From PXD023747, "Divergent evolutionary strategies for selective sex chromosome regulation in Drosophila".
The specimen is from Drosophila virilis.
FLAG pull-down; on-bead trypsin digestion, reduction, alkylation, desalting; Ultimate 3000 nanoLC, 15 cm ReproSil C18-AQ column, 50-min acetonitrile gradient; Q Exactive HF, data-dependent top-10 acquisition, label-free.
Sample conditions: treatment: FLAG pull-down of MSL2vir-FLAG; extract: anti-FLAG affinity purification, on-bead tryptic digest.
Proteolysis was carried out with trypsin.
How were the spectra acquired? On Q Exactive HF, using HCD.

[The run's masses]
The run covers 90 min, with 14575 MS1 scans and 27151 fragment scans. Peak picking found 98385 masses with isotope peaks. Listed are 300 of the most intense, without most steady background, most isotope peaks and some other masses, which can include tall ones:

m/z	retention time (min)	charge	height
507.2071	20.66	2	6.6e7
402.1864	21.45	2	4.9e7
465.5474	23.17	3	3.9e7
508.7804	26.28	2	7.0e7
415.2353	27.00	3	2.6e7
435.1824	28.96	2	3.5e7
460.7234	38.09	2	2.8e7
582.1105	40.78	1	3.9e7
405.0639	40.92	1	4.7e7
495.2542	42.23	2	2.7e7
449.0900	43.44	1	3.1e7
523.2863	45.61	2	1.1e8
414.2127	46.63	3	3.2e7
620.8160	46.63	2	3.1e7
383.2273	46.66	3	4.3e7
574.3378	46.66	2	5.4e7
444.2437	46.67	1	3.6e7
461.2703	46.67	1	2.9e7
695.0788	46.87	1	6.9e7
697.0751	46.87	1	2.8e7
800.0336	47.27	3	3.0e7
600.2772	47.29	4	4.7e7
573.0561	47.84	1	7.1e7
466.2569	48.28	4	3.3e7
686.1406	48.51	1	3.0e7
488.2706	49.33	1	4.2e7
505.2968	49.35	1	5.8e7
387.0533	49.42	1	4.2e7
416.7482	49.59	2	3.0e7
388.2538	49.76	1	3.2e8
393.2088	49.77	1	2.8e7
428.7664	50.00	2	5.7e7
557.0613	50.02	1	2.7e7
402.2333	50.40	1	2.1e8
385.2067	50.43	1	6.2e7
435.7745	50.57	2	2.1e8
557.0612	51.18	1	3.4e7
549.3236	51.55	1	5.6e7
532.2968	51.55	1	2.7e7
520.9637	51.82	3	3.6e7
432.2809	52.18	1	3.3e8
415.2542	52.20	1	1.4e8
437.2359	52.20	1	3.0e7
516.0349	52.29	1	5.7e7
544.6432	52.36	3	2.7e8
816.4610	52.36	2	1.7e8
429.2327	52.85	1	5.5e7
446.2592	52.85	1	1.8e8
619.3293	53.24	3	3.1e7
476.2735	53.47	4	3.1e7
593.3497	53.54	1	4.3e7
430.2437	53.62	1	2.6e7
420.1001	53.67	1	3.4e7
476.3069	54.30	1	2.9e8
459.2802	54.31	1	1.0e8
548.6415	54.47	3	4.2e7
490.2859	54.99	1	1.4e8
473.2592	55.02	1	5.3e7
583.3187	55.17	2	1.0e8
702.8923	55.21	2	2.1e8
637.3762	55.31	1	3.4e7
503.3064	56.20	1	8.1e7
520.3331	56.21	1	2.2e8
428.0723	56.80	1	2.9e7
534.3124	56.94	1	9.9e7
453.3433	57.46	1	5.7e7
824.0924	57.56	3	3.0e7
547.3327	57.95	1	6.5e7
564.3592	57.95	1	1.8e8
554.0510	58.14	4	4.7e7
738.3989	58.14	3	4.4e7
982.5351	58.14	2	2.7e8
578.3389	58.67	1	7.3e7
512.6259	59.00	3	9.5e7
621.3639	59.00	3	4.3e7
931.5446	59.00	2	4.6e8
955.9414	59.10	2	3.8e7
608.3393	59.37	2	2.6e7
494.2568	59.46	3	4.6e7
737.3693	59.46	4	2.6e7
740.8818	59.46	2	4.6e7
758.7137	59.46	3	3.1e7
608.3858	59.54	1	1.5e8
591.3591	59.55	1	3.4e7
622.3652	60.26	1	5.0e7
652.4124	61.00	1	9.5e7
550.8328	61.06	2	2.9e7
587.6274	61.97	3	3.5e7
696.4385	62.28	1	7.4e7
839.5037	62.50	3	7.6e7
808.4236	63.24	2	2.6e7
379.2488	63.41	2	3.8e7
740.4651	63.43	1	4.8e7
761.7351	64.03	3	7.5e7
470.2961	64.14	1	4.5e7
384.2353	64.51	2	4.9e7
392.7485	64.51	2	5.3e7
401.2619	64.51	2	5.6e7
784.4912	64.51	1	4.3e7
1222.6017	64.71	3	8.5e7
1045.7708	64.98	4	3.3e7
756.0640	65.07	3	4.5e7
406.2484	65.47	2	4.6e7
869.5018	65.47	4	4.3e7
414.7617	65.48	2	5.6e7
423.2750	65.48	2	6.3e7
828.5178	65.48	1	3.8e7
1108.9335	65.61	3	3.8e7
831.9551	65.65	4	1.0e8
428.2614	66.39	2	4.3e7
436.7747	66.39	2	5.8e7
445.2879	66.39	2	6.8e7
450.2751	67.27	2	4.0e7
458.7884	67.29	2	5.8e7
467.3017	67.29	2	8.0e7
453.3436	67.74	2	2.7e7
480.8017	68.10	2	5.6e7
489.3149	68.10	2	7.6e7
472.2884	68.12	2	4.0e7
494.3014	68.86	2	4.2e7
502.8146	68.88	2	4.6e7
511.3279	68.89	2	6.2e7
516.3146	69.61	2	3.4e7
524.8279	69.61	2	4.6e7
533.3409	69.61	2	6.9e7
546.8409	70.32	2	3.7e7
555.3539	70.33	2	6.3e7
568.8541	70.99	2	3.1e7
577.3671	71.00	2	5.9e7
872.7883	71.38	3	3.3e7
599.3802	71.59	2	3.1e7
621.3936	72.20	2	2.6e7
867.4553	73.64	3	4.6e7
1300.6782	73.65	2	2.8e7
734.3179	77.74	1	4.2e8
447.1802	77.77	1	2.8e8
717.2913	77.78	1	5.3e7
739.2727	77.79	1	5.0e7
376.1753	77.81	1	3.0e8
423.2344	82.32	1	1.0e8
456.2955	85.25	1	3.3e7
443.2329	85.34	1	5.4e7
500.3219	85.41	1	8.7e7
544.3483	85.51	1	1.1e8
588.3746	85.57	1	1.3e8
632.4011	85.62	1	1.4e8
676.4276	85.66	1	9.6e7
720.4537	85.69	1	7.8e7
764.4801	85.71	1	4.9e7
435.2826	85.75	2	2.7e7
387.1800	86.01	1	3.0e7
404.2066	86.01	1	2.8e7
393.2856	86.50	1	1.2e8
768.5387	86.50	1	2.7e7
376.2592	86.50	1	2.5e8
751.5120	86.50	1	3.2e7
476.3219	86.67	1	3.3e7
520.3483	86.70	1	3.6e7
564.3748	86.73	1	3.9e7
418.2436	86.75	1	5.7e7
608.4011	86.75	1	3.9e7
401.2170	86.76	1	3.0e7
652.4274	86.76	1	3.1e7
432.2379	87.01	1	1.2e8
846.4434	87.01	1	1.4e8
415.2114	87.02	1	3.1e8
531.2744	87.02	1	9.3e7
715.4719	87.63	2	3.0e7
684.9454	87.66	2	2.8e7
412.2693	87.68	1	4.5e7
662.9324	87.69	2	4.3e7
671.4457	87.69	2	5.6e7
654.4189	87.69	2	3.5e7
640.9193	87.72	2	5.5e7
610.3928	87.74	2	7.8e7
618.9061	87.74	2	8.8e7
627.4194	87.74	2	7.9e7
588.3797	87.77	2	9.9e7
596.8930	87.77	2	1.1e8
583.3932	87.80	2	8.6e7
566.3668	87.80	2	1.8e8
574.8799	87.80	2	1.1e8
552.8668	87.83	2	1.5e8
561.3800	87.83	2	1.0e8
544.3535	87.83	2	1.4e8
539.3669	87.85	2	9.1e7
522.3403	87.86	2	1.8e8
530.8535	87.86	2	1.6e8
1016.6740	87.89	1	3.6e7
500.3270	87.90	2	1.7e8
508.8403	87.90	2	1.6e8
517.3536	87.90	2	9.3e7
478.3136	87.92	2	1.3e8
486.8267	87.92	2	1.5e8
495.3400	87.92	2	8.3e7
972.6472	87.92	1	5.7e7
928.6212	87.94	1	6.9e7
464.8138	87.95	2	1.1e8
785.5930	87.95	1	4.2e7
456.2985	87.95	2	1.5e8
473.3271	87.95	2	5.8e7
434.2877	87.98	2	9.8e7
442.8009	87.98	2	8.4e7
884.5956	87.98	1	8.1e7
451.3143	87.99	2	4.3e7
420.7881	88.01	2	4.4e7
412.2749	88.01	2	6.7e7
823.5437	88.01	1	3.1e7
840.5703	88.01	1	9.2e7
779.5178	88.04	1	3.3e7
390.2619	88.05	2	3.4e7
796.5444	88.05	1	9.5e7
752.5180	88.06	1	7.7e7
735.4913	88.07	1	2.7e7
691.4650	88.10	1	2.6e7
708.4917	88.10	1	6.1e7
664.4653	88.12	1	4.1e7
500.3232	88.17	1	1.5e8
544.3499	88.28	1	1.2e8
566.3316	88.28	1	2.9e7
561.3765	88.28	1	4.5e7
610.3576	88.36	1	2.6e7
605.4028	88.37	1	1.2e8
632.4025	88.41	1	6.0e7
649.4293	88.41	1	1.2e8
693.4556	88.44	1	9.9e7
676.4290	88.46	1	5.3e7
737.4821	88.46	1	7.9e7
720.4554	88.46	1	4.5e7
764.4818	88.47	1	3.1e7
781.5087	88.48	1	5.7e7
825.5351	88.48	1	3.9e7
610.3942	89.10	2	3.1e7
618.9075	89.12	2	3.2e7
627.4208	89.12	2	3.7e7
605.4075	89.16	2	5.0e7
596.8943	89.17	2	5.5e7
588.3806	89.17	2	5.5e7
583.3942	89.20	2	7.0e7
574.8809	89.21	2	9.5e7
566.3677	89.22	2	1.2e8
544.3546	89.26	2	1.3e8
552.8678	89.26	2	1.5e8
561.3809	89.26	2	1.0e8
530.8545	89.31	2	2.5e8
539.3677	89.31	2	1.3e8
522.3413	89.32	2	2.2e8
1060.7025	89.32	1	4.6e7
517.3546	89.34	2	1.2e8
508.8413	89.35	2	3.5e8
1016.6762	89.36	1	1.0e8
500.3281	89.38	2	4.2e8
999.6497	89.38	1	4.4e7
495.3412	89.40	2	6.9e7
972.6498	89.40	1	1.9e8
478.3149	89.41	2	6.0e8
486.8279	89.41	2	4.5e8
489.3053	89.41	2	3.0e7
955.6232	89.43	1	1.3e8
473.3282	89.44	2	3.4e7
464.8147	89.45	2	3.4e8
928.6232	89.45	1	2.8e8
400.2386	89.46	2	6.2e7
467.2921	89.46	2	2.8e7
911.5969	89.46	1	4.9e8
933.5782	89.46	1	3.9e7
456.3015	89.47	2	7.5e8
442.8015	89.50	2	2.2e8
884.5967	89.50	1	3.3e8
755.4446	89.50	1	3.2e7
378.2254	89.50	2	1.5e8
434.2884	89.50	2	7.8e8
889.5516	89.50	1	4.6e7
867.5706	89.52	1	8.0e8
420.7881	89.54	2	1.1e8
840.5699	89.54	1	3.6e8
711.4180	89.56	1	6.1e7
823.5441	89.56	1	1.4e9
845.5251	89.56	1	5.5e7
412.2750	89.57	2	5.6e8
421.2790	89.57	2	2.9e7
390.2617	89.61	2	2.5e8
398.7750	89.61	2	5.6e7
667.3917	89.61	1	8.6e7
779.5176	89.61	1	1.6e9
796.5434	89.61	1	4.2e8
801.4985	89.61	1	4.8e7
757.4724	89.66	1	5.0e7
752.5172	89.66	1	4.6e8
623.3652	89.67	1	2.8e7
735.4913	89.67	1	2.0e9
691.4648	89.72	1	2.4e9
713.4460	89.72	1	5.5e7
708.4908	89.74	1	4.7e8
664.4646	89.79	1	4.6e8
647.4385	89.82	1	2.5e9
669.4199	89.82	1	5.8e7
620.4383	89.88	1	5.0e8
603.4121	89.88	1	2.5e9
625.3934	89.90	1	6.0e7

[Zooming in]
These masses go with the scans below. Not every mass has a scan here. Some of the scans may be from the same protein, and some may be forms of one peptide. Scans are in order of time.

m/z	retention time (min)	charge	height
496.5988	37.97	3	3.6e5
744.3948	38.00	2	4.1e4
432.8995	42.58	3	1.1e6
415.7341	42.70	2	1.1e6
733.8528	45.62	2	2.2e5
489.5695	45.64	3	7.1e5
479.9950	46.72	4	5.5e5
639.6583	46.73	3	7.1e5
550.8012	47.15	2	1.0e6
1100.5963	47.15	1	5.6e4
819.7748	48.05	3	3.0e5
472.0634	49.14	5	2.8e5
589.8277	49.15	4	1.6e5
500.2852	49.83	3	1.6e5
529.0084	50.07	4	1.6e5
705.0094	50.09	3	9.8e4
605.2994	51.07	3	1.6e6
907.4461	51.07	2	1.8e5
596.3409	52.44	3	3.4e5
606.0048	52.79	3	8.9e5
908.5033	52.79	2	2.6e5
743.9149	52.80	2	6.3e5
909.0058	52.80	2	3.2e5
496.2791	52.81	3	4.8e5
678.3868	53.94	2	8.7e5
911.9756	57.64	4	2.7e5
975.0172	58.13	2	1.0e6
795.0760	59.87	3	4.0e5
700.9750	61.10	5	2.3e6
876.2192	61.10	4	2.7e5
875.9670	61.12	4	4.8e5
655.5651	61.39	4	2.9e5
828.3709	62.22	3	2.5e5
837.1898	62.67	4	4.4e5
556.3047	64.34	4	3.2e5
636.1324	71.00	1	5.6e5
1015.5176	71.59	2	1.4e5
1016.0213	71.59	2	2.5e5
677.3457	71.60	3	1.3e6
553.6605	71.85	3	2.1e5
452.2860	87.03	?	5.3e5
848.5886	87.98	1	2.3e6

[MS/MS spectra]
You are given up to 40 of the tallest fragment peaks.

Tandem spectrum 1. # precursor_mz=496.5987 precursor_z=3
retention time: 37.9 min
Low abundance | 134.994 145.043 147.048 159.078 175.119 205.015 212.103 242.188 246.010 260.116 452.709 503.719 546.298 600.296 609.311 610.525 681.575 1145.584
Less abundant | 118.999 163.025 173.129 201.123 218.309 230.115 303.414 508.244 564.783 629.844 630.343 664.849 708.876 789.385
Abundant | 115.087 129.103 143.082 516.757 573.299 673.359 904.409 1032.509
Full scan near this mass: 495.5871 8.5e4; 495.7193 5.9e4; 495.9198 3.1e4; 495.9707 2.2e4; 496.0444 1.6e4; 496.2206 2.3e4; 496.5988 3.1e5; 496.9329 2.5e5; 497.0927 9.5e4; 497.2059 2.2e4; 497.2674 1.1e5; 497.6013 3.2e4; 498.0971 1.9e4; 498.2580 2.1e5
Likeliest peptide: AASLLKDNEENRK
P(correct): 99%
Assigned peaks:
m/z 546.298: y4
m/z 789.385: y6
m/z 904.409: y7
m/z 452.709: y7++
m/z 1032.509: y8
m/z 516.757: y8++
m/z 1145.584: y9
m/z 573.299: y9++
m/z 629.844: y10++
m/z 673.359: y11++
m/z 708.876: y12++
m/z 143.082: b2
m/z 230.115: b3
m/z 129.103: y1-H2O
m/z 508.244: y8-NH3++
m/z 564.783: y9-NH3++
m/z 664.849: y11-NH3++
m/z 212.103: b3-H2O
m/z 115.087: a2
m/z 159.078: int AS
m/z 173.129: int SL-CO
m/z 201.123: int SL
m/z 242.188: int LK

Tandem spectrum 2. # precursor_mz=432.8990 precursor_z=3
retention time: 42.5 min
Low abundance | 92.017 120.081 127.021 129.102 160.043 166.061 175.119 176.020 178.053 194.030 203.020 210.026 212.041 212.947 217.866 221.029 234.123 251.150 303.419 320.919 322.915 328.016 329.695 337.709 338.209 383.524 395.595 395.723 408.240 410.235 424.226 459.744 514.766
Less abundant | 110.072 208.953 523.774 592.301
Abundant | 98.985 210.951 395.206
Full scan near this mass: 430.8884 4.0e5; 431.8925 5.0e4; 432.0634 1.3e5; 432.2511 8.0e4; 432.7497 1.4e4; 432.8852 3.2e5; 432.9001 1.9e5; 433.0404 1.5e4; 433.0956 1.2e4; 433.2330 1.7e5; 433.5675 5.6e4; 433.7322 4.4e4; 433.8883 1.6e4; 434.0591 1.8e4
Likeliest peptide: IHQEDRVMLR
P(correct): 80%
Other candidates: anything else (20%)
Assigned peaks:
m/z 175.119: y1
m/z 337.709: y5++
m/z 459.744: y7++
m/z 523.774: y8++
m/z 592.301: y9++
m/z 395.206: y9+++
m/z 251.150: b2
m/z 514.766: y8-H2O++
m/z 110.072: immonium H

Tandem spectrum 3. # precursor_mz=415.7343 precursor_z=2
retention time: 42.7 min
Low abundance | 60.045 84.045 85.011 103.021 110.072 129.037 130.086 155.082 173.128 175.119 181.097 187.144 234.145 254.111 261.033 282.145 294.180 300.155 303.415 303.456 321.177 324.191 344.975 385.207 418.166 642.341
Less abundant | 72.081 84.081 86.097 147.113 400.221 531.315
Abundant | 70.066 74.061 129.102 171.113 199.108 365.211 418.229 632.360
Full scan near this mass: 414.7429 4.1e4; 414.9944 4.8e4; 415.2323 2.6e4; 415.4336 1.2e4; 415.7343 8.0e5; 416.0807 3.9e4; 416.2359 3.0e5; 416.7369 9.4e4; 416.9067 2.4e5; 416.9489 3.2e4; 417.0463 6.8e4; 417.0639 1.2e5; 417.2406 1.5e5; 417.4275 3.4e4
Likeliest peptide: TPTLPSSK
P(correct): 99%
Assigned peaks:
m/z 147.113: y1
m/z 234.145: y2
m/z 321.177: y3
m/z 418.229: y4
m/z 531.315: y5
m/z 632.360: y6
m/z 365.211: y7++
m/z 199.108: b2
m/z 300.155: b3
m/z 129.102: y1-H2O
m/z 130.086: y1-NH3
m/z 400.221: y4-H2O
m/z 181.097: b2-H2O
m/z 282.145: b3-H2O
m/z 74.061: a1
m/z 171.113: a2
m/z 385.207: int LPSS
m/z 60.045: immonium S
m/z 70.066: immonium P
m/z 84.081: immonium K-NH3
m/z 86.097: immonium L/I

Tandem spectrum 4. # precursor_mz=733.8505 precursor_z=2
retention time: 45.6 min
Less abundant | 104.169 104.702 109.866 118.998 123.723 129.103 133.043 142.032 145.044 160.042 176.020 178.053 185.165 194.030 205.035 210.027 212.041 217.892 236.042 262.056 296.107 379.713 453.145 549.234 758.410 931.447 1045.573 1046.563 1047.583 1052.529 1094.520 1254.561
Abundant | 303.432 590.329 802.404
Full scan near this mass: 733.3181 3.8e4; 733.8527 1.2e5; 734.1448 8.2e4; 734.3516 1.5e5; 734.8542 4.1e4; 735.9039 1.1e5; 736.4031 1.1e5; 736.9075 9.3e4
Likeliest peptide: VLC[Carbamidomethyl]YEPDESKAR
P(correct): 90%
Assigned peaks:
m/z 590.329: y5
m/z 802.404: y7
m/z 931.447: y8
m/z 1094.520: y9
m/z 1254.561: y10
m/z 185.165: a2
m/z 453.145: int C[Carbamidomethyl]YE
m/z 133.043: immonium C(cam)

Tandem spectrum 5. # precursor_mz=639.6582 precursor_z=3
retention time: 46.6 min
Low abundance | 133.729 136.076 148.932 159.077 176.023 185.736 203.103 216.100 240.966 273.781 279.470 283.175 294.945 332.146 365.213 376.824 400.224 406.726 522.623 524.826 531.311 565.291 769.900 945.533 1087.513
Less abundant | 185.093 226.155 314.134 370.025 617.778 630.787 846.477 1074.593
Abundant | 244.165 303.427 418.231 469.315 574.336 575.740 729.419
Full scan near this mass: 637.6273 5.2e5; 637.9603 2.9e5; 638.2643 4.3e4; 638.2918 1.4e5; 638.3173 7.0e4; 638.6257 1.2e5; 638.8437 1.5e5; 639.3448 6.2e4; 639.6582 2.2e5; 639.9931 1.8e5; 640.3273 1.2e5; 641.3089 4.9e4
Against scan 3, the neutral mass is about 1086.50 Da heavier. The peaks in common include scan 3's y4, y5 and y7++.
Likeliest peptide: TGGYSYKDSKTPTLPSSK
P(correct): 90%
Assigned peaks:
m/z 418.231: y4
m/z 531.311: y5
m/z 729.419: y7
m/z 365.213: y7++
m/z 769.900: y14++
m/z 159.077: b2
m/z 216.100: b3
m/z 1087.513: b10
m/z 400.224: y4-H2O
m/z 406.726: y8-H2O++
m/z 136.076: immonium Y

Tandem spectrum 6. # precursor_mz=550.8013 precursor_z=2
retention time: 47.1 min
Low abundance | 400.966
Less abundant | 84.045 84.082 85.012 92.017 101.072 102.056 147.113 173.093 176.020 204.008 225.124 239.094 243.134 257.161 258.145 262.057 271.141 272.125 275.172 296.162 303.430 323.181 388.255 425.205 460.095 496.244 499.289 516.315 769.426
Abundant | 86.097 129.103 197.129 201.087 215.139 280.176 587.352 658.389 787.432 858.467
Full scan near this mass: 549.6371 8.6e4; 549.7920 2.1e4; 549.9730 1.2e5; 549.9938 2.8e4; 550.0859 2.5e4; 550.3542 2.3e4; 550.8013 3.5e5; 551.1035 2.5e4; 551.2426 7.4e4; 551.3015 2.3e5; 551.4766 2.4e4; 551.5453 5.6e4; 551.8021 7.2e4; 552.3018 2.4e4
Likeliest peptide: ELAEAAQLQK
P(correct): 99%
Assigned peaks:
m/z 147.113: y1
m/z 275.172: y2
m/z 388.255: y3
m/z 516.315: y4
m/z 587.352: y5
m/z 658.389: y6
m/z 787.432: y7
m/z 858.467: y8
m/z 243.134: b2
m/z 129.103: y1-H2O
m/z 257.161: y2-H2O
m/z 258.145: y2-NH3
m/z 499.289: y4-NH3
m/z 769.426: y7-H2O
m/z 225.124: b2-H2O
m/z 296.162: b3-H2O
m/z 425.205: b4-H2O
m/z 496.244: b5-H2O
m/z 102.056: a1
m/z 215.139: a2
m/z 173.093: int AE-CO
m/z 201.087: int AE
m/z 271.141: int AAQ
m/z 272.125: int AEA
m/z 84.045: immonium E-H2O
m/z 84.082: immonium K-NH3
m/z 86.097: immonium L/I
m/z 101.072: immonium Q

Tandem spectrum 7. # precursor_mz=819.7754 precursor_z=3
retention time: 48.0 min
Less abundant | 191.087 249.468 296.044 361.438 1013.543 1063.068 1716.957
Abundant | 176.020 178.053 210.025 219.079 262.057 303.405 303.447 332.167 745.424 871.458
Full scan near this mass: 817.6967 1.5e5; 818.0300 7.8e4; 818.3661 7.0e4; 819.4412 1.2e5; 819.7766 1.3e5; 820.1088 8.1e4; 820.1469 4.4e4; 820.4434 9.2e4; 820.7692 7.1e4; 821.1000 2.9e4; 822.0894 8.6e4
Likeliest peptide: SMIVANVKGNAGGQQQKPSVSTVR as its M+1 isotope
P(correct): 60%
Other candidates: anything else (40%)
Assigned peaks:
m/z 745.424: y7
m/z 871.458: y17++
m/z 1013.543: y20++
m/z 1063.068: y21++
m/z 219.079: b2
m/z 332.167: b3
m/z 191.087: a2

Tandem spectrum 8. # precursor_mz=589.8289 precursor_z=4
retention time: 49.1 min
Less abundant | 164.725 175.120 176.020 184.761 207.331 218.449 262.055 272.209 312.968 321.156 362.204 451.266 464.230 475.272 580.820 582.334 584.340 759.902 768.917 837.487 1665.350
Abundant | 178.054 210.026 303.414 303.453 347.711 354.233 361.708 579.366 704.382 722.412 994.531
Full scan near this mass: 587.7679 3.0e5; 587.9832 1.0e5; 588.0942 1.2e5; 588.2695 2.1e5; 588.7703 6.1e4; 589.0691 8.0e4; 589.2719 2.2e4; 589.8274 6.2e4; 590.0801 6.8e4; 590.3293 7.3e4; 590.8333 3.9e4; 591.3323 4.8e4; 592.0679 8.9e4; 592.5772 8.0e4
Likeliest peptide: IFRPAHVQGATAIGDDKKLYR
P(correct): 90%
Assigned peaks:
m/z 175.120: y1
m/z 451.266: y3
m/z 579.366: y4
m/z 354.233: y5++
m/z 994.531: y8
m/z 704.382: y13++
m/z 722.412: b6
m/z 361.708: b6++
m/z 475.272: b8++
m/z 321.156: y2-NH3
m/z 759.902: y14-NH3++
m/z 580.820: b11-H2O++

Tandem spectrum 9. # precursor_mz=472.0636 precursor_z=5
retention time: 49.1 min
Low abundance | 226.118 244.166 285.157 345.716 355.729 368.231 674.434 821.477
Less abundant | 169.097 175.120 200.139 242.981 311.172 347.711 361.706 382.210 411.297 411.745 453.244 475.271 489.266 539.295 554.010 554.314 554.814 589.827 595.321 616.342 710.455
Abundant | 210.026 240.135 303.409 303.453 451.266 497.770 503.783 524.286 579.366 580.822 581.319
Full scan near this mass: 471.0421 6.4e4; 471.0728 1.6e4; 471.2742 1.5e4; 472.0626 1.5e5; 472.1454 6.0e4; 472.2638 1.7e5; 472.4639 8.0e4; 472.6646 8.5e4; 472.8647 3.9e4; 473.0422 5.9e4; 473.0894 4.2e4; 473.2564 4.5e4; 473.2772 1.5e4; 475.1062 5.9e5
The same neutral mass as scan 8, in a different charge state and at about the same time. Shared peaks include that scan's b6++, b8++, y1, y3 and y4.
Likeliest peptide: IFRPAHVQGATAIGDDKKLYR
P(correct): 99%
Assigned peaks:
m/z 175.120: y1
m/z 451.266: y3
m/z 579.366: y4
m/z 411.745: y6++
m/z 497.770: y8++
m/z 554.314: y9++
m/z 361.706: b6++
m/z 821.477: b7
m/z 475.271: b8++
m/z 503.783: b9++
m/z 539.295: b10++
m/z 589.827: b11++
m/z 345.716: y5-NH3++
m/z 489.266: y8-NH3++
m/z 580.822: b11-H2O++
m/z 581.319: b11-NH3++
m/z 616.342: b12-H2O++
m/z 169.097: int PA
m/z 285.157: int VQG
m/z 554.814: y9++ isotope

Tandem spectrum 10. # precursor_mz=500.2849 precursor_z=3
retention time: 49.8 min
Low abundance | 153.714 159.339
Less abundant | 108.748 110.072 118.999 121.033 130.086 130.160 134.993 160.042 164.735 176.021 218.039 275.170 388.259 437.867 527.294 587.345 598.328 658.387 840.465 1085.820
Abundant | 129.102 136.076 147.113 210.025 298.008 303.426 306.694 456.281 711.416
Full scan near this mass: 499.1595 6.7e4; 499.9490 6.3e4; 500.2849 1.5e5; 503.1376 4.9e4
Likeliest peptide: LQRELAEAAQLQK as its M+1 isotope
P(correct): 99%
Assigned peaks:
m/z 147.113: y1
m/z 275.170: y2
m/z 388.259: y3
m/z 587.345: y5
m/z 658.387: y6
m/z 527.294: b4
m/z 711.416: b6
m/z 840.465: b7
m/z 129.102: y1-H2O
m/z 130.086: y1-NH3

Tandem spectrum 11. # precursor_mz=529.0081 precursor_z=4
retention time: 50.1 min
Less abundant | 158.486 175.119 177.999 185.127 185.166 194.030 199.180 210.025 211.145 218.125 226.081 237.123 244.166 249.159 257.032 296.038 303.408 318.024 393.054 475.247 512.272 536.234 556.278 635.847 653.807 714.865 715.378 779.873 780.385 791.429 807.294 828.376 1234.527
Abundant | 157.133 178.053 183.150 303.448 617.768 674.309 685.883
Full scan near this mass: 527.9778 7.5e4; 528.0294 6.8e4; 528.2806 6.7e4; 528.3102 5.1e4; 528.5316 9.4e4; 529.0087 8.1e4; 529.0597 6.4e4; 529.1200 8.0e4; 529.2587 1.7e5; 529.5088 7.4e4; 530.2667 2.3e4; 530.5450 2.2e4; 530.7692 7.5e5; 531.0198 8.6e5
Likeliest peptide: AIENQPILYDQSHEHYR
P(correct): 99%
Assigned peaks:
m/z 175.119: y1
m/z 475.247: y3
m/z 828.376: y6
m/z 536.234: y8++
m/z 1234.527: y9
m/z 617.768: y9++
m/z 674.309: y10++
m/z 185.127: b2
m/z 556.278: b5
m/z 157.133: a2

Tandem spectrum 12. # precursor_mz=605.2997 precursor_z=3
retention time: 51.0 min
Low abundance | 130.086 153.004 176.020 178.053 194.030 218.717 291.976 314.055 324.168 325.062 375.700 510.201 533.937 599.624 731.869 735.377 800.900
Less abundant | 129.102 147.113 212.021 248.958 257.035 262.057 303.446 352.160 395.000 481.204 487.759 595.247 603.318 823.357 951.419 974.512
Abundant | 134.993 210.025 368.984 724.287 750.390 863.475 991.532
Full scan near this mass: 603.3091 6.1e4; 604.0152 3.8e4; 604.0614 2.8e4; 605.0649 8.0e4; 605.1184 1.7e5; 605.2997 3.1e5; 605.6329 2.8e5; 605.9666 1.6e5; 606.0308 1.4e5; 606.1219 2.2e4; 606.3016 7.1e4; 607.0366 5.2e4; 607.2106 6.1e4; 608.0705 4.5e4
Likeliest peptide: [Acetyl]-TAHENEVQLFNRGEK
P(correct): 99%
Assigned peaks:
m/z 147.113: y1
m/z 603.318: y5
m/z 750.390: y6
m/z 375.700: y6++
m/z 863.475: y7
m/z 991.532: y8
m/z 731.869: y12++
m/z 533.937: y13+++
m/z 352.160: b3
m/z 481.204: b4
m/z 595.247: b5
m/z 724.287: b6
m/z 823.357: b7
m/z 951.419: b8
m/z 129.102: y1-H2O
m/z 130.086: y1-NH3
m/z 974.512: y8-NH3
m/z 487.759: y8-NH3++
m/z 324.168: a3
m/z 599.624: p-NH3+++

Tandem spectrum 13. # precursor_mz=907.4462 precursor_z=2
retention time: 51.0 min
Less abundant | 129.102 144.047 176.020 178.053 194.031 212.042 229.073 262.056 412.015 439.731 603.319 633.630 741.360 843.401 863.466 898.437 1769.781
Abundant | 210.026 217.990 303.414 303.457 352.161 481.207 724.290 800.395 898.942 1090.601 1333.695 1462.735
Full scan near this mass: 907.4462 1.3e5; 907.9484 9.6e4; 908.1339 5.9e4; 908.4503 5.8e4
The same neutral mass as scan 12, in a different charge state and at about the same time. Recurring here: that scan's b3, b4, b6, y5 and y7.
Likeliest peptide: [Acetyl]-TAHENEVQLFNRGEK
P(correct): 99%
Assigned peaks:
m/z 603.319: y5
m/z 863.466: y7
m/z 1090.601: y9
m/z 1333.695: y11
m/z 1462.735: y12
m/z 800.395: y13++
m/z 352.161: b3
m/z 481.207: b4
m/z 724.290: b6
m/z 741.360: b12++
m/z 129.102: y1-H2O
m/z 898.437: p-H2O++
m/z 898.942: p-NH3++

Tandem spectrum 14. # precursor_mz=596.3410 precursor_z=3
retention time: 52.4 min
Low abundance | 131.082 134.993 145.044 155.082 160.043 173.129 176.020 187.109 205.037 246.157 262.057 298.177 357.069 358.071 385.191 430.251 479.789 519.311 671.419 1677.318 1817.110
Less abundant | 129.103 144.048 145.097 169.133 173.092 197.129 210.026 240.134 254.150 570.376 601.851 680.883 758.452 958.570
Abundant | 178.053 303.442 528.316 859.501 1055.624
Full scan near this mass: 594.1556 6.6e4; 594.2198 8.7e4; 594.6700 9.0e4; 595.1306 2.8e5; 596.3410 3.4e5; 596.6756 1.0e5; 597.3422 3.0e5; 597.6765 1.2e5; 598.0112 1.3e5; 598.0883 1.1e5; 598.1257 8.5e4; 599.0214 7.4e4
Likeliest peptide: ATSGISSKPVLVRQMGR
P(correct): 70%
Other candidates: anything else (30%)
Assigned peaks:
m/z 859.501: y7
m/z 430.251: y7++
m/z 958.570: y8
m/z 479.789: y8++
m/z 1055.624: y9
m/z 528.316: y9++
m/z 173.092: b2
m/z 155.082: b2-H2O
m/z 145.097: a2
m/z 197.129: int PV

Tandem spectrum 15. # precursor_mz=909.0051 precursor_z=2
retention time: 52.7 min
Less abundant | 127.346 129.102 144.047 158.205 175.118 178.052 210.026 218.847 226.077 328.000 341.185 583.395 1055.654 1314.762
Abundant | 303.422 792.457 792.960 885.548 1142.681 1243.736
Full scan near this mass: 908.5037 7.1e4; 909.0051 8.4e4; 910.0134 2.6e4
Likeliest peptide: MTPTAATSGISSKPVLVR as its M+1 isotope
P(correct): 90%
Assigned peaks:
m/z 175.118: y1
m/z 583.395: y5
m/z 885.548: y8
m/z 1055.654: y10
m/z 1142.681: y11
m/z 1243.736: y12
m/z 1314.762: y13
m/z 792.457: y16++
m/z 792.960: y16++ isotope

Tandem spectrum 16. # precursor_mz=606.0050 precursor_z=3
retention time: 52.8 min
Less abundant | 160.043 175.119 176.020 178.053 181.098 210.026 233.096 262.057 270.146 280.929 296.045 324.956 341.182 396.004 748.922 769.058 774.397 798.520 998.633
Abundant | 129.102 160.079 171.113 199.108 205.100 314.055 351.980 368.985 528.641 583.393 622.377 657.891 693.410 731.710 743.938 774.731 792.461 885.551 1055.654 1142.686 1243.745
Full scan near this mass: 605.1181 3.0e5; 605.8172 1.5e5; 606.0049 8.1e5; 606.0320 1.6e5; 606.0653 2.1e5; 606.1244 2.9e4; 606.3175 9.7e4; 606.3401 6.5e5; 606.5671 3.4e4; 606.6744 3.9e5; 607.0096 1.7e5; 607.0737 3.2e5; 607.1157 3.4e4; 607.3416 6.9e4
Likeliest peptide: MTPTAATSGISSKPVLVR
P(correct): 99%
Assigned peaks:
m/z 175.119: y1
m/z 583.393: y5
m/z 798.520: y7
m/z 885.551: y8
m/z 998.633: y9
m/z 1055.654: y10
m/z 1142.686: y11
m/z 1243.745: y12
m/z 622.377: y12++
m/z 657.891: y13++
m/z 693.410: y14++
m/z 743.938: y15++
m/z 792.461: y16++
m/z 528.641: y16+++
m/z 233.096: b2
m/z 205.100: a2
m/z 171.113: int GI
m/z 181.098: int TP-H2O
m/z 199.108: int TP
m/z 270.146: int PTA
m/z 341.182: int PTAA

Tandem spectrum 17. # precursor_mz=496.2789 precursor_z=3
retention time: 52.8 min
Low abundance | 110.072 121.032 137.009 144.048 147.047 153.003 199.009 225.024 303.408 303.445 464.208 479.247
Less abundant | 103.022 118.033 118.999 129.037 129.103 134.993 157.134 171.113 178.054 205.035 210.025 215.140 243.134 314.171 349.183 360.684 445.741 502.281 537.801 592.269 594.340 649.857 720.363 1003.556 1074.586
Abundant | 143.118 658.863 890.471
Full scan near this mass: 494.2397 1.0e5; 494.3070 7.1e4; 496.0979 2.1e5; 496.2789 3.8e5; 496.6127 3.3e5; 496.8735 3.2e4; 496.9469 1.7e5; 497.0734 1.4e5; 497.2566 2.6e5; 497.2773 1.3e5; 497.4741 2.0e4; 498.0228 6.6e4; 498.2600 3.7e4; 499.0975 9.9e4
Likeliest peptide: AVELAIGIKQDSSR
P(correct): 99%
Assigned peaks:
m/z 349.183: y3
m/z 464.208: y4
m/z 592.269: y5
m/z 720.363: y6
m/z 360.684: y6++
m/z 890.471: y8
m/z 445.741: y8++
m/z 1003.556: y9
m/z 502.281: y9++
m/z 1074.586: y10
m/z 537.801: y10++
m/z 594.340: y11++
m/z 658.863: y12++
m/z 171.113: b2
m/z 649.857: y12-H2O++
m/z 143.118: a2
m/z 215.140: int EL-CO
m/z 243.134: int EL
m/z 314.171: int ELA

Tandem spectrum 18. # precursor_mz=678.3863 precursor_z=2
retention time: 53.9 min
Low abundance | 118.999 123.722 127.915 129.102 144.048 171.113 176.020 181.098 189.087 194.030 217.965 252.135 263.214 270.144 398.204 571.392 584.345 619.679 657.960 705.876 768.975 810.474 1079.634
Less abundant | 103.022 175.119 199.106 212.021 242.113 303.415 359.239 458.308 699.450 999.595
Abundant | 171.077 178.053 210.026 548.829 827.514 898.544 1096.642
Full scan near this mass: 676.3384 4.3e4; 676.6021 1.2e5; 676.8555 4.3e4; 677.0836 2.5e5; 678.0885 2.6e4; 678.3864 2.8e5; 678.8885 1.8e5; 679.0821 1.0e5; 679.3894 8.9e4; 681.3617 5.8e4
Likeliest peptide: STAPTAQQLVLAR
P(correct): 99%
Assigned peaks:
m/z 175.119: y1
m/z 359.239: y3
m/z 458.308: y4
m/z 571.392: y5
m/z 699.450: y6
m/z 827.514: y7
m/z 898.544: y8
m/z 999.595: y9
m/z 1096.642: y10
m/z 548.829: y10++
m/z 584.345: y11++
m/z 189.087: b2
m/z 171.077: b2-H2O
m/z 242.113: b3-H2O
m/z 171.113: int PT-CO
m/z 181.098: int PT-H2O
m/z 199.106: int PT
m/z 252.135: int TAP-H2O
m/z 270.144: int TAP
m/z 398.204: int PTAQ

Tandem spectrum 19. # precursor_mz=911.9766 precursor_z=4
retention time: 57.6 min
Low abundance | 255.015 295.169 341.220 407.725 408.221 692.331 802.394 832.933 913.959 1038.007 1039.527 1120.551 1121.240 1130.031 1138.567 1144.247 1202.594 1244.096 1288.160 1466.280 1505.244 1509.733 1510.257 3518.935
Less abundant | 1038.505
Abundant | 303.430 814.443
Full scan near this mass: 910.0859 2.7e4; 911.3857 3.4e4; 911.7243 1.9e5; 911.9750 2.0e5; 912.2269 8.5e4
Likeliest peptide: IVAGVNASAALTGAAGRKDSIDSNSSSNTIPLTSGPSR as its M+2 isotope
P(correct): 50%
Other candidates: anything else (50%)
Assigned peaks:
m/z 814.443: y8
m/z 407.725: y8++
m/z 1144.247: y36+++
m/z 341.220: b4

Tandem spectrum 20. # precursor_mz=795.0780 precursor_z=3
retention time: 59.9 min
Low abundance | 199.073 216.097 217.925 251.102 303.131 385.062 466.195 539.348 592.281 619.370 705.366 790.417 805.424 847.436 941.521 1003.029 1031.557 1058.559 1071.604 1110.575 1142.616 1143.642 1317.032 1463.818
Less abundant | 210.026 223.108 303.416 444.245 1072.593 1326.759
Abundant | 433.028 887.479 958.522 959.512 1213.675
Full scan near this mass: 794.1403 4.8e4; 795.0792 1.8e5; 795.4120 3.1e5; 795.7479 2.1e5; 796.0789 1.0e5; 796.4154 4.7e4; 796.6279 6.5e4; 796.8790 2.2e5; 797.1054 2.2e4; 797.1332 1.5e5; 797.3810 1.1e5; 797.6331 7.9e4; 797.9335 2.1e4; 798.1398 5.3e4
Likeliest peptide: YSQSPVGSNHIAAIAPGNSLLMR
P(correct): 99%
Assigned peaks:
m/z 619.370: y5
m/z 790.417: y7
m/z 887.479: y8
m/z 444.245: y8++
m/z 958.522: y9
m/z 1071.604: y10
m/z 1142.616: y11
m/z 1213.675: y12
m/z 1326.759: y13
m/z 1463.818: y14
m/z 959.512: y19++
m/z 1003.029: y20++
m/z 1110.575: y22++
m/z 251.102: b2
m/z 466.195: b4
m/z 1058.559: y21-NH3++
m/z 223.108: a2
m/z 216.097: int SQ
m/z 303.131: int SQS
m/z 592.281: int PVGSNH

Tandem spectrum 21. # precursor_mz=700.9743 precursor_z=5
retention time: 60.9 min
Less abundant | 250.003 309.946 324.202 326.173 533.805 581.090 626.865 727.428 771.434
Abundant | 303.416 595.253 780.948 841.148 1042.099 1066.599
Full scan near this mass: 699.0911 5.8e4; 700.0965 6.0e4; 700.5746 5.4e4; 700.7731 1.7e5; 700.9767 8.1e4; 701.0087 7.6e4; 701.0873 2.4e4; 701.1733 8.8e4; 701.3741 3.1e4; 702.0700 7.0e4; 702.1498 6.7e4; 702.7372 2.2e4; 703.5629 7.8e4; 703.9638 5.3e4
Likeliest peptide: GGHVEDPTADPLDISLAHLPATPKPELPAQQKR as its M+2 isotope
P(correct): 60%
Other candidates: anything else (40%)
Assigned peaks:
m/z 727.428: y6
m/z 1066.599: y9
m/z 533.805: y9++
m/z 780.948: y14++
m/z 595.253: b6
m/z 326.173: int DPL

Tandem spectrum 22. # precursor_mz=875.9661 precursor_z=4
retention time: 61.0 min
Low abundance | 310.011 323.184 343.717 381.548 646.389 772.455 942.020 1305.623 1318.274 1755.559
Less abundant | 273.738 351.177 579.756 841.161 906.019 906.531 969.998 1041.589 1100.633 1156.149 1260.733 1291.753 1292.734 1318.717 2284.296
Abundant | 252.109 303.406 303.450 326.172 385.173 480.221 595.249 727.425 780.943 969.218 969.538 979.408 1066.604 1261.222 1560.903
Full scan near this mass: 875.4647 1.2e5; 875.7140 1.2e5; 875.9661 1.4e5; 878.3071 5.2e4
Likeliest peptide: GGHVEDPTADPLDISLAHLPATPKPELPAQQKR as its M+2 isotope
P(correct): 90%
Assigned peaks:
m/z 727.425: y6
m/z 969.538: y8
m/z 1066.604: y9
m/z 1291.753: y11
m/z 646.389: y11++
m/z 1560.903: y14
m/z 780.943: y14++
m/z 906.019: y16++
m/z 1041.589: y19++
m/z 1260.733: y23++
m/z 252.109: b3
m/z 351.177: b4
m/z 480.221: b5
m/z 595.249: b6
m/z 979.408: b10
m/z 969.998: b19++
m/z 323.184: a4
m/z 326.172: int DPL
m/z 385.173: int DPTA

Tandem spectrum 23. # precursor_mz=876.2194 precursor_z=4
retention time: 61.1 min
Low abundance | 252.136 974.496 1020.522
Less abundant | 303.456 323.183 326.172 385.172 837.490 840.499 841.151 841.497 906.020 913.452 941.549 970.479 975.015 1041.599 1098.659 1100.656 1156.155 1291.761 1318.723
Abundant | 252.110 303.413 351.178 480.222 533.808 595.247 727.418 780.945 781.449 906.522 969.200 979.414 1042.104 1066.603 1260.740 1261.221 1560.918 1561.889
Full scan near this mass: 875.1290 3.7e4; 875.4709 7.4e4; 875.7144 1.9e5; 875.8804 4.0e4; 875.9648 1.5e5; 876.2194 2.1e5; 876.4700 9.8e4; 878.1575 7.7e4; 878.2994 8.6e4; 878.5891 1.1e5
Likeliest peptide: GGHVEDPTADPLDISLAHLPATPKPELPAQQKR as its M+3 isotope
P(correct): 90%
Assigned peaks:
m/z 727.418: y6
m/z 840.499: y7
m/z 1066.603: y9
m/z 533.808: y9++
m/z 1291.761: y11
m/z 780.945: y14++
m/z 837.490: y15++
m/z 906.020: y16++
m/z 941.549: y17++
m/z 1041.599: y19++
m/z 1260.740: y23++
m/z 252.110: b3
m/z 351.178: b4
m/z 480.222: b5
m/z 595.247: b6
m/z 979.414: b10
m/z 913.452: b18++
m/z 323.183: a4
m/z 326.172: int DPL
m/z 385.172: int DPTA
m/z 781.449: y14++ isotope
m/z 841.497: y7 isotope
m/z 906.522: y16++ isotope
m/z 1042.104: y19++ isotope

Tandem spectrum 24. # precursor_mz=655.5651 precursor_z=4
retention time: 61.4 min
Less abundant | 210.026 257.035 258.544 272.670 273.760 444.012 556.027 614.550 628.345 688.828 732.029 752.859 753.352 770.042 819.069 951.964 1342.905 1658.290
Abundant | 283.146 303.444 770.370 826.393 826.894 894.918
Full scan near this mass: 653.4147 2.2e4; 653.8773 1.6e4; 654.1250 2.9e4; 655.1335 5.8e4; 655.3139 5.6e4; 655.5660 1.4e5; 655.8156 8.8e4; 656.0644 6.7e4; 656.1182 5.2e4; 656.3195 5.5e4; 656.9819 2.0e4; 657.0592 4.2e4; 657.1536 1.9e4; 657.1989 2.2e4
Likeliest peptide: YFDYKIHFQGWNSSWDRNVR as its M+1 isotope
P(correct): 90%
Assigned peaks:
m/z 272.670: y4++
m/z 688.828: y11++
m/z 752.859: y12++
m/z 826.393: y13++
m/z 894.918: y14++
m/z 770.042: y18+++
m/z 819.069: y19+++
m/z 614.550: y19++++
m/z 283.146: a2
m/z 770.370: y18+++ isotope
m/z 826.894: y13++ isotope

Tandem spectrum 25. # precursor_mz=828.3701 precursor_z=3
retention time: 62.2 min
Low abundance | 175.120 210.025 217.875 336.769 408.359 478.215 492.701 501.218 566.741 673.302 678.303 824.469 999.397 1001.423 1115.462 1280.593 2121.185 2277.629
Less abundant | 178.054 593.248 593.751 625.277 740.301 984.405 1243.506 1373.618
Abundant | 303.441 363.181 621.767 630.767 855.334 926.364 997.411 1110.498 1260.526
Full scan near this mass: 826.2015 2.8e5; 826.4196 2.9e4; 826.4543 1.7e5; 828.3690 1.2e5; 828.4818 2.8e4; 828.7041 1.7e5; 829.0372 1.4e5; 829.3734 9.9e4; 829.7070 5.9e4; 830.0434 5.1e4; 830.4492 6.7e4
Likeliest peptide: QQAGREDSEMAGIIAADDFDMGR
P(correct): 99%
Assigned peaks:
m/z 175.120: y1
m/z 363.181: y3
m/z 478.215: y4
m/z 625.277: y5
m/z 740.301: y6
m/z 855.334: y7
m/z 926.364: y8
m/z 997.411: y9
m/z 1110.498: y10
m/z 1280.593: y12
m/z 1001.423: b9
m/z 501.218: b9++
m/z 566.741: b10++
m/z 1260.526: b12
m/z 630.767: b12++
m/z 1373.618: b13
m/z 984.405: b9-NH3
m/z 492.701: b9-NH3++
m/z 1115.462: b10-NH3
m/z 593.248: b11-H2O++
m/z 593.751: b11-NH3++
m/z 1243.506: b12-NH3
m/z 621.767: b12-H2O++
m/z 678.303: b13-H2O++

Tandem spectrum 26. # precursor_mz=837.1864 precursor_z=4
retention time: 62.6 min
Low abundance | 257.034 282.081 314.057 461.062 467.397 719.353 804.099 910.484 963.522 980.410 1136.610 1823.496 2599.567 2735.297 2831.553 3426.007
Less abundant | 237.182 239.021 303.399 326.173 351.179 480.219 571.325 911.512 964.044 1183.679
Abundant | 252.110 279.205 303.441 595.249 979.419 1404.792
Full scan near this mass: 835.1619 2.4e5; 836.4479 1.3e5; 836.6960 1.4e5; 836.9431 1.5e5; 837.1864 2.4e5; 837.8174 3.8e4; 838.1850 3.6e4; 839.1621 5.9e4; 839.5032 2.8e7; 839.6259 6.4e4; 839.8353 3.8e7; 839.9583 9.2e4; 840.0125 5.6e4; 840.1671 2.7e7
Likeliest peptide: GGHVEDPTADPLDISLAHLPATPKPELPAQQK as its M+3 isotope
P(correct): 90%
Assigned peaks:
m/z 571.325: y5
m/z 1404.792: y13
m/z 252.110: b3
m/z 351.179: b4
m/z 480.219: b5
m/z 595.249: b6
m/z 979.419: b10
m/z 911.512: y17-NH3++
m/z 326.173: int DPL

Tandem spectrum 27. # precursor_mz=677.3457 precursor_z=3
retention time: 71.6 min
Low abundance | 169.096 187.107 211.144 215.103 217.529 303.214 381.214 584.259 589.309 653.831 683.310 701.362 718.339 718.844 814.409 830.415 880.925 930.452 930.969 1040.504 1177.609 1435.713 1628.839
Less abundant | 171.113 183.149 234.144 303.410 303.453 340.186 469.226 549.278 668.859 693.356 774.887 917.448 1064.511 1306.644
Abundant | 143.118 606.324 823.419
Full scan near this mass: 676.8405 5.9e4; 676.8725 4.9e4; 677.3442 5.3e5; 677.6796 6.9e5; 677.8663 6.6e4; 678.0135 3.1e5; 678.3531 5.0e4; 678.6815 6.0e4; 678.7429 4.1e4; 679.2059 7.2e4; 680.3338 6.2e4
Likeliest peptide: GIVDPLEELFSHSPGAFSK
P(correct): 99%
Assigned peaks:
m/z 234.144: y2
m/z 381.214: y3
m/z 606.324: y6
m/z 693.356: y7
m/z 830.415: y8
m/z 917.448: y9
m/z 1064.511: y10
m/z 1177.609: y11
m/z 589.309: y11++
m/z 1306.644: y12
m/z 653.831: y12++
m/z 718.339: y13++
m/z 774.887: y14++
m/z 823.419: y15++
m/z 880.925: y16++
m/z 930.452: y17++
m/z 171.113: b2
m/z 814.409: y15-H2O++
m/z 143.118: a2
m/z 183.149: int PL-CO
m/z 187.107: int VD-CO
m/z 211.144: int PL
m/z 215.103: int VD
m/z 340.186: int PLE
m/z 469.226: int PLEE
m/z 718.844: y13++ isotope

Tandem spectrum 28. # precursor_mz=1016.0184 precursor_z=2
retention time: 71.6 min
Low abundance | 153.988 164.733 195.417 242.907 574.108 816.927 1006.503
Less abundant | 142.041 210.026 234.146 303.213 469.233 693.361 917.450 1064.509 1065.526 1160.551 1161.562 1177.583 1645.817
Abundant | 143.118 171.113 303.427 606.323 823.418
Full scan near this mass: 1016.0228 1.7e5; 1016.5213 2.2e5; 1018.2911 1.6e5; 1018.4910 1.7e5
Likeliest peptide: GIVDPLEELFSHSPGAFSK as its M+1 isotope
P(correct): 90%
Assigned peaks:
m/z 234.146: y2
m/z 606.323: y6
m/z 693.361: y7
m/z 917.450: y9
m/z 1064.509: y10
m/z 1177.583: y11
m/z 1645.817: y15
m/z 823.418: y15++
m/z 171.113: b2
m/z 1160.551: y11-NH3
m/z 143.118: a2
m/z 1006.503: p-H2O++
m/z 1161.562: y11-NH3 isotope

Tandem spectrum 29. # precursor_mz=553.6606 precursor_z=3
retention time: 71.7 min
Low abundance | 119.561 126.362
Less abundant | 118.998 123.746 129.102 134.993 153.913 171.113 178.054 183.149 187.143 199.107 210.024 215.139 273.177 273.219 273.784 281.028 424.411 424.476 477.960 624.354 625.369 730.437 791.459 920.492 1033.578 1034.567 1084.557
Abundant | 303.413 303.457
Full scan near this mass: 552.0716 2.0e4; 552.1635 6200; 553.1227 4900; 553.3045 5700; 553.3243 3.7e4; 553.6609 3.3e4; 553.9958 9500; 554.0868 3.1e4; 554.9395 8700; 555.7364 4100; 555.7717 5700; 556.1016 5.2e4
Likeliest peptide: TPIVTILENFVKQR as its M+1 isotope
P(correct): 90%
Assigned peaks:
m/z 791.459: y6
m/z 920.492: y7
m/z 1033.578: y8
m/z 624.354: y10++
m/z 730.437: y12++
m/z 199.107: b2
m/z 171.113: a2

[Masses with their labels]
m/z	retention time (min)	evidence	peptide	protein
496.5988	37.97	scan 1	AASLLKDNEENRK	msl-3
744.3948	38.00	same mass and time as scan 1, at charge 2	AASLLKDNEENRK	msl-3
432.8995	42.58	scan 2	IHQEDRVMLR (uncertain)	msl-3, if the peptide is right
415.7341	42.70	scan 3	TPTLPSSK	msl-3
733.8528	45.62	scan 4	VLC[Carbamidomethyl]YEPDESKAR	msl-3
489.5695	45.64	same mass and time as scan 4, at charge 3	VLC[Carbamidomethyl]YEPDESKAR	msl-3
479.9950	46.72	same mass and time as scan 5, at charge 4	TGGYSYKDSKTPTLPSSK	msl-3
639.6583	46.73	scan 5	TGGYSYKDSKTPTLPSSK	msl-3
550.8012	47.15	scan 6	ELAEAAQLQK	msl-3
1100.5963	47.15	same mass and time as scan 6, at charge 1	ELAEAAQLQK	msl-3
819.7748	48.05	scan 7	SMIVANVKGNAGGQQQKPSVSTVR as its M+1 isotope (uncertain)	MADF domain-containing protein (B4LIE3), if the peptide is right
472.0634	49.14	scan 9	IFRPAHVQGATAIGDDKKLYR	MADF domain-containing protein (B4LIE3)
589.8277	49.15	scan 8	IFRPAHVQGATAIGDDKKLYR	MADF domain-containing protein (B4LIE3)
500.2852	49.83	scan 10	LQRELAEAAQLQK as its M+1 isotope	msl-3
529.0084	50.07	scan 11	AIENQPILYDQSHEHYR	MADF domain-containing protein (B4LIE3)
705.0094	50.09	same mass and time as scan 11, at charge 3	AIENQPILYDQSHEHYR	MADF domain-containing protein (B4LIE3)
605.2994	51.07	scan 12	[Acetyl]-TAHENEVQLFNRGEK	msl-3
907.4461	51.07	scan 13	[Acetyl]-TAHENEVQLFNRGEK	msl-3
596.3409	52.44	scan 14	ATSGISSKPVLVRQMGR (uncertain)	MADF domain-containing protein (B4LIE3), if the peptide is right
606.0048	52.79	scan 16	MTPTAATSGISSKPVLVR	MADF domain-containing protein (B4LIE3)
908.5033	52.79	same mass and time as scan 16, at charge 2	MTPTAATSGISSKPVLVR	MADF domain-containing protein (B4LIE3)
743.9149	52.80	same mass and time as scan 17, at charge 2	AVELAIGIKQDSSR	msl-3
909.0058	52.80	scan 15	MTPTAATSGISSKPVLVR as its M+1 isotope	MADF domain-containing protein (B4LIE3)
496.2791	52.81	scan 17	AVELAIGIKQDSSR	msl-3
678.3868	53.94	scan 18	STAPTAQQLVLAR	MADF domain-containing protein (B4LIE3)
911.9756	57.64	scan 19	IVAGVNASAALTGAAGRKDSIDSNSSSNTIPLTSGPSR as its M+2 isotope (uncertain)	MADF domain-containing protein (B4LIE3), if the peptide is right
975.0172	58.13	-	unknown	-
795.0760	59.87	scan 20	YSQSPVGSNHIAAIAPGNSLLMR	MADF domain-containing protein (B4LIE3)
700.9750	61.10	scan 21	GGHVEDPTADPLDISLAHLPATPKPELPAQQKR as its M+2 isotope (uncertain)	msl-3, if the peptide is right
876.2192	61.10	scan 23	GGHVEDPTADPLDISLAHLPATPKPELPAQQKR as its M+3 isotope	msl-3
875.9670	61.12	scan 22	GGHVEDPTADPLDISLAHLPATPKPELPAQQKR as its M+2 isotope	msl-3
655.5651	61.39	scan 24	YFDYKIHFQGWNSSWDRNVR as its M+1 isotope	msl-3
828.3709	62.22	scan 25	QQAGREDSEMAGIIAADDFDMGR	MADF domain-containing protein (B4LIE3)
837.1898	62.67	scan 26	GGHVEDPTADPLDISLAHLPATPKPELPAQQK as its M+3 isotope	msl-3
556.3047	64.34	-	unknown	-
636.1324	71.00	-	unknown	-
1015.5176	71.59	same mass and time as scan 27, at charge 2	GIVDPLEELFSHSPGAFSK	MADF domain-containing protein (B4LIE3)
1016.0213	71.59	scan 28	GIVDPLEELFSHSPGAFSK as its M+1 isotope	MADF domain-containing protein (B4LIE3)
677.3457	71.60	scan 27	GIVDPLEELFSHSPGAFSK	MADF domain-containing protein (B4LIE3)
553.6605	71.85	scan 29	TPIVTILENFVKQR as its M+1 isotope	msl-3
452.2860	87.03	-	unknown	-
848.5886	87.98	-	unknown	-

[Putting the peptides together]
- Scans 1, 3, 4, 5, 6, 10, 12, 13, 17, 22, 23, 24, 26 and 29: 12 peptides of Protein male-specific lethal-3 (msl-3, Q9NBL2). These scans cover residues 2-28, 49-112, 145-177 and 285-312 of its 543 residues. Scans 2 and 21 may belong here too.
- Scans 8, 9, 11, 15, 16, 18, 20, 25, 27 and 28: 7 peptides of MADF domain-containing protein (Dvir\GJ13939, B4LIE3). These scans cover residues 13-29, 393-405, 697-717, 780-816, 875-897 and 1036-1058 of its 1077 residues. Scans 7, 14 and 19 may belong here too.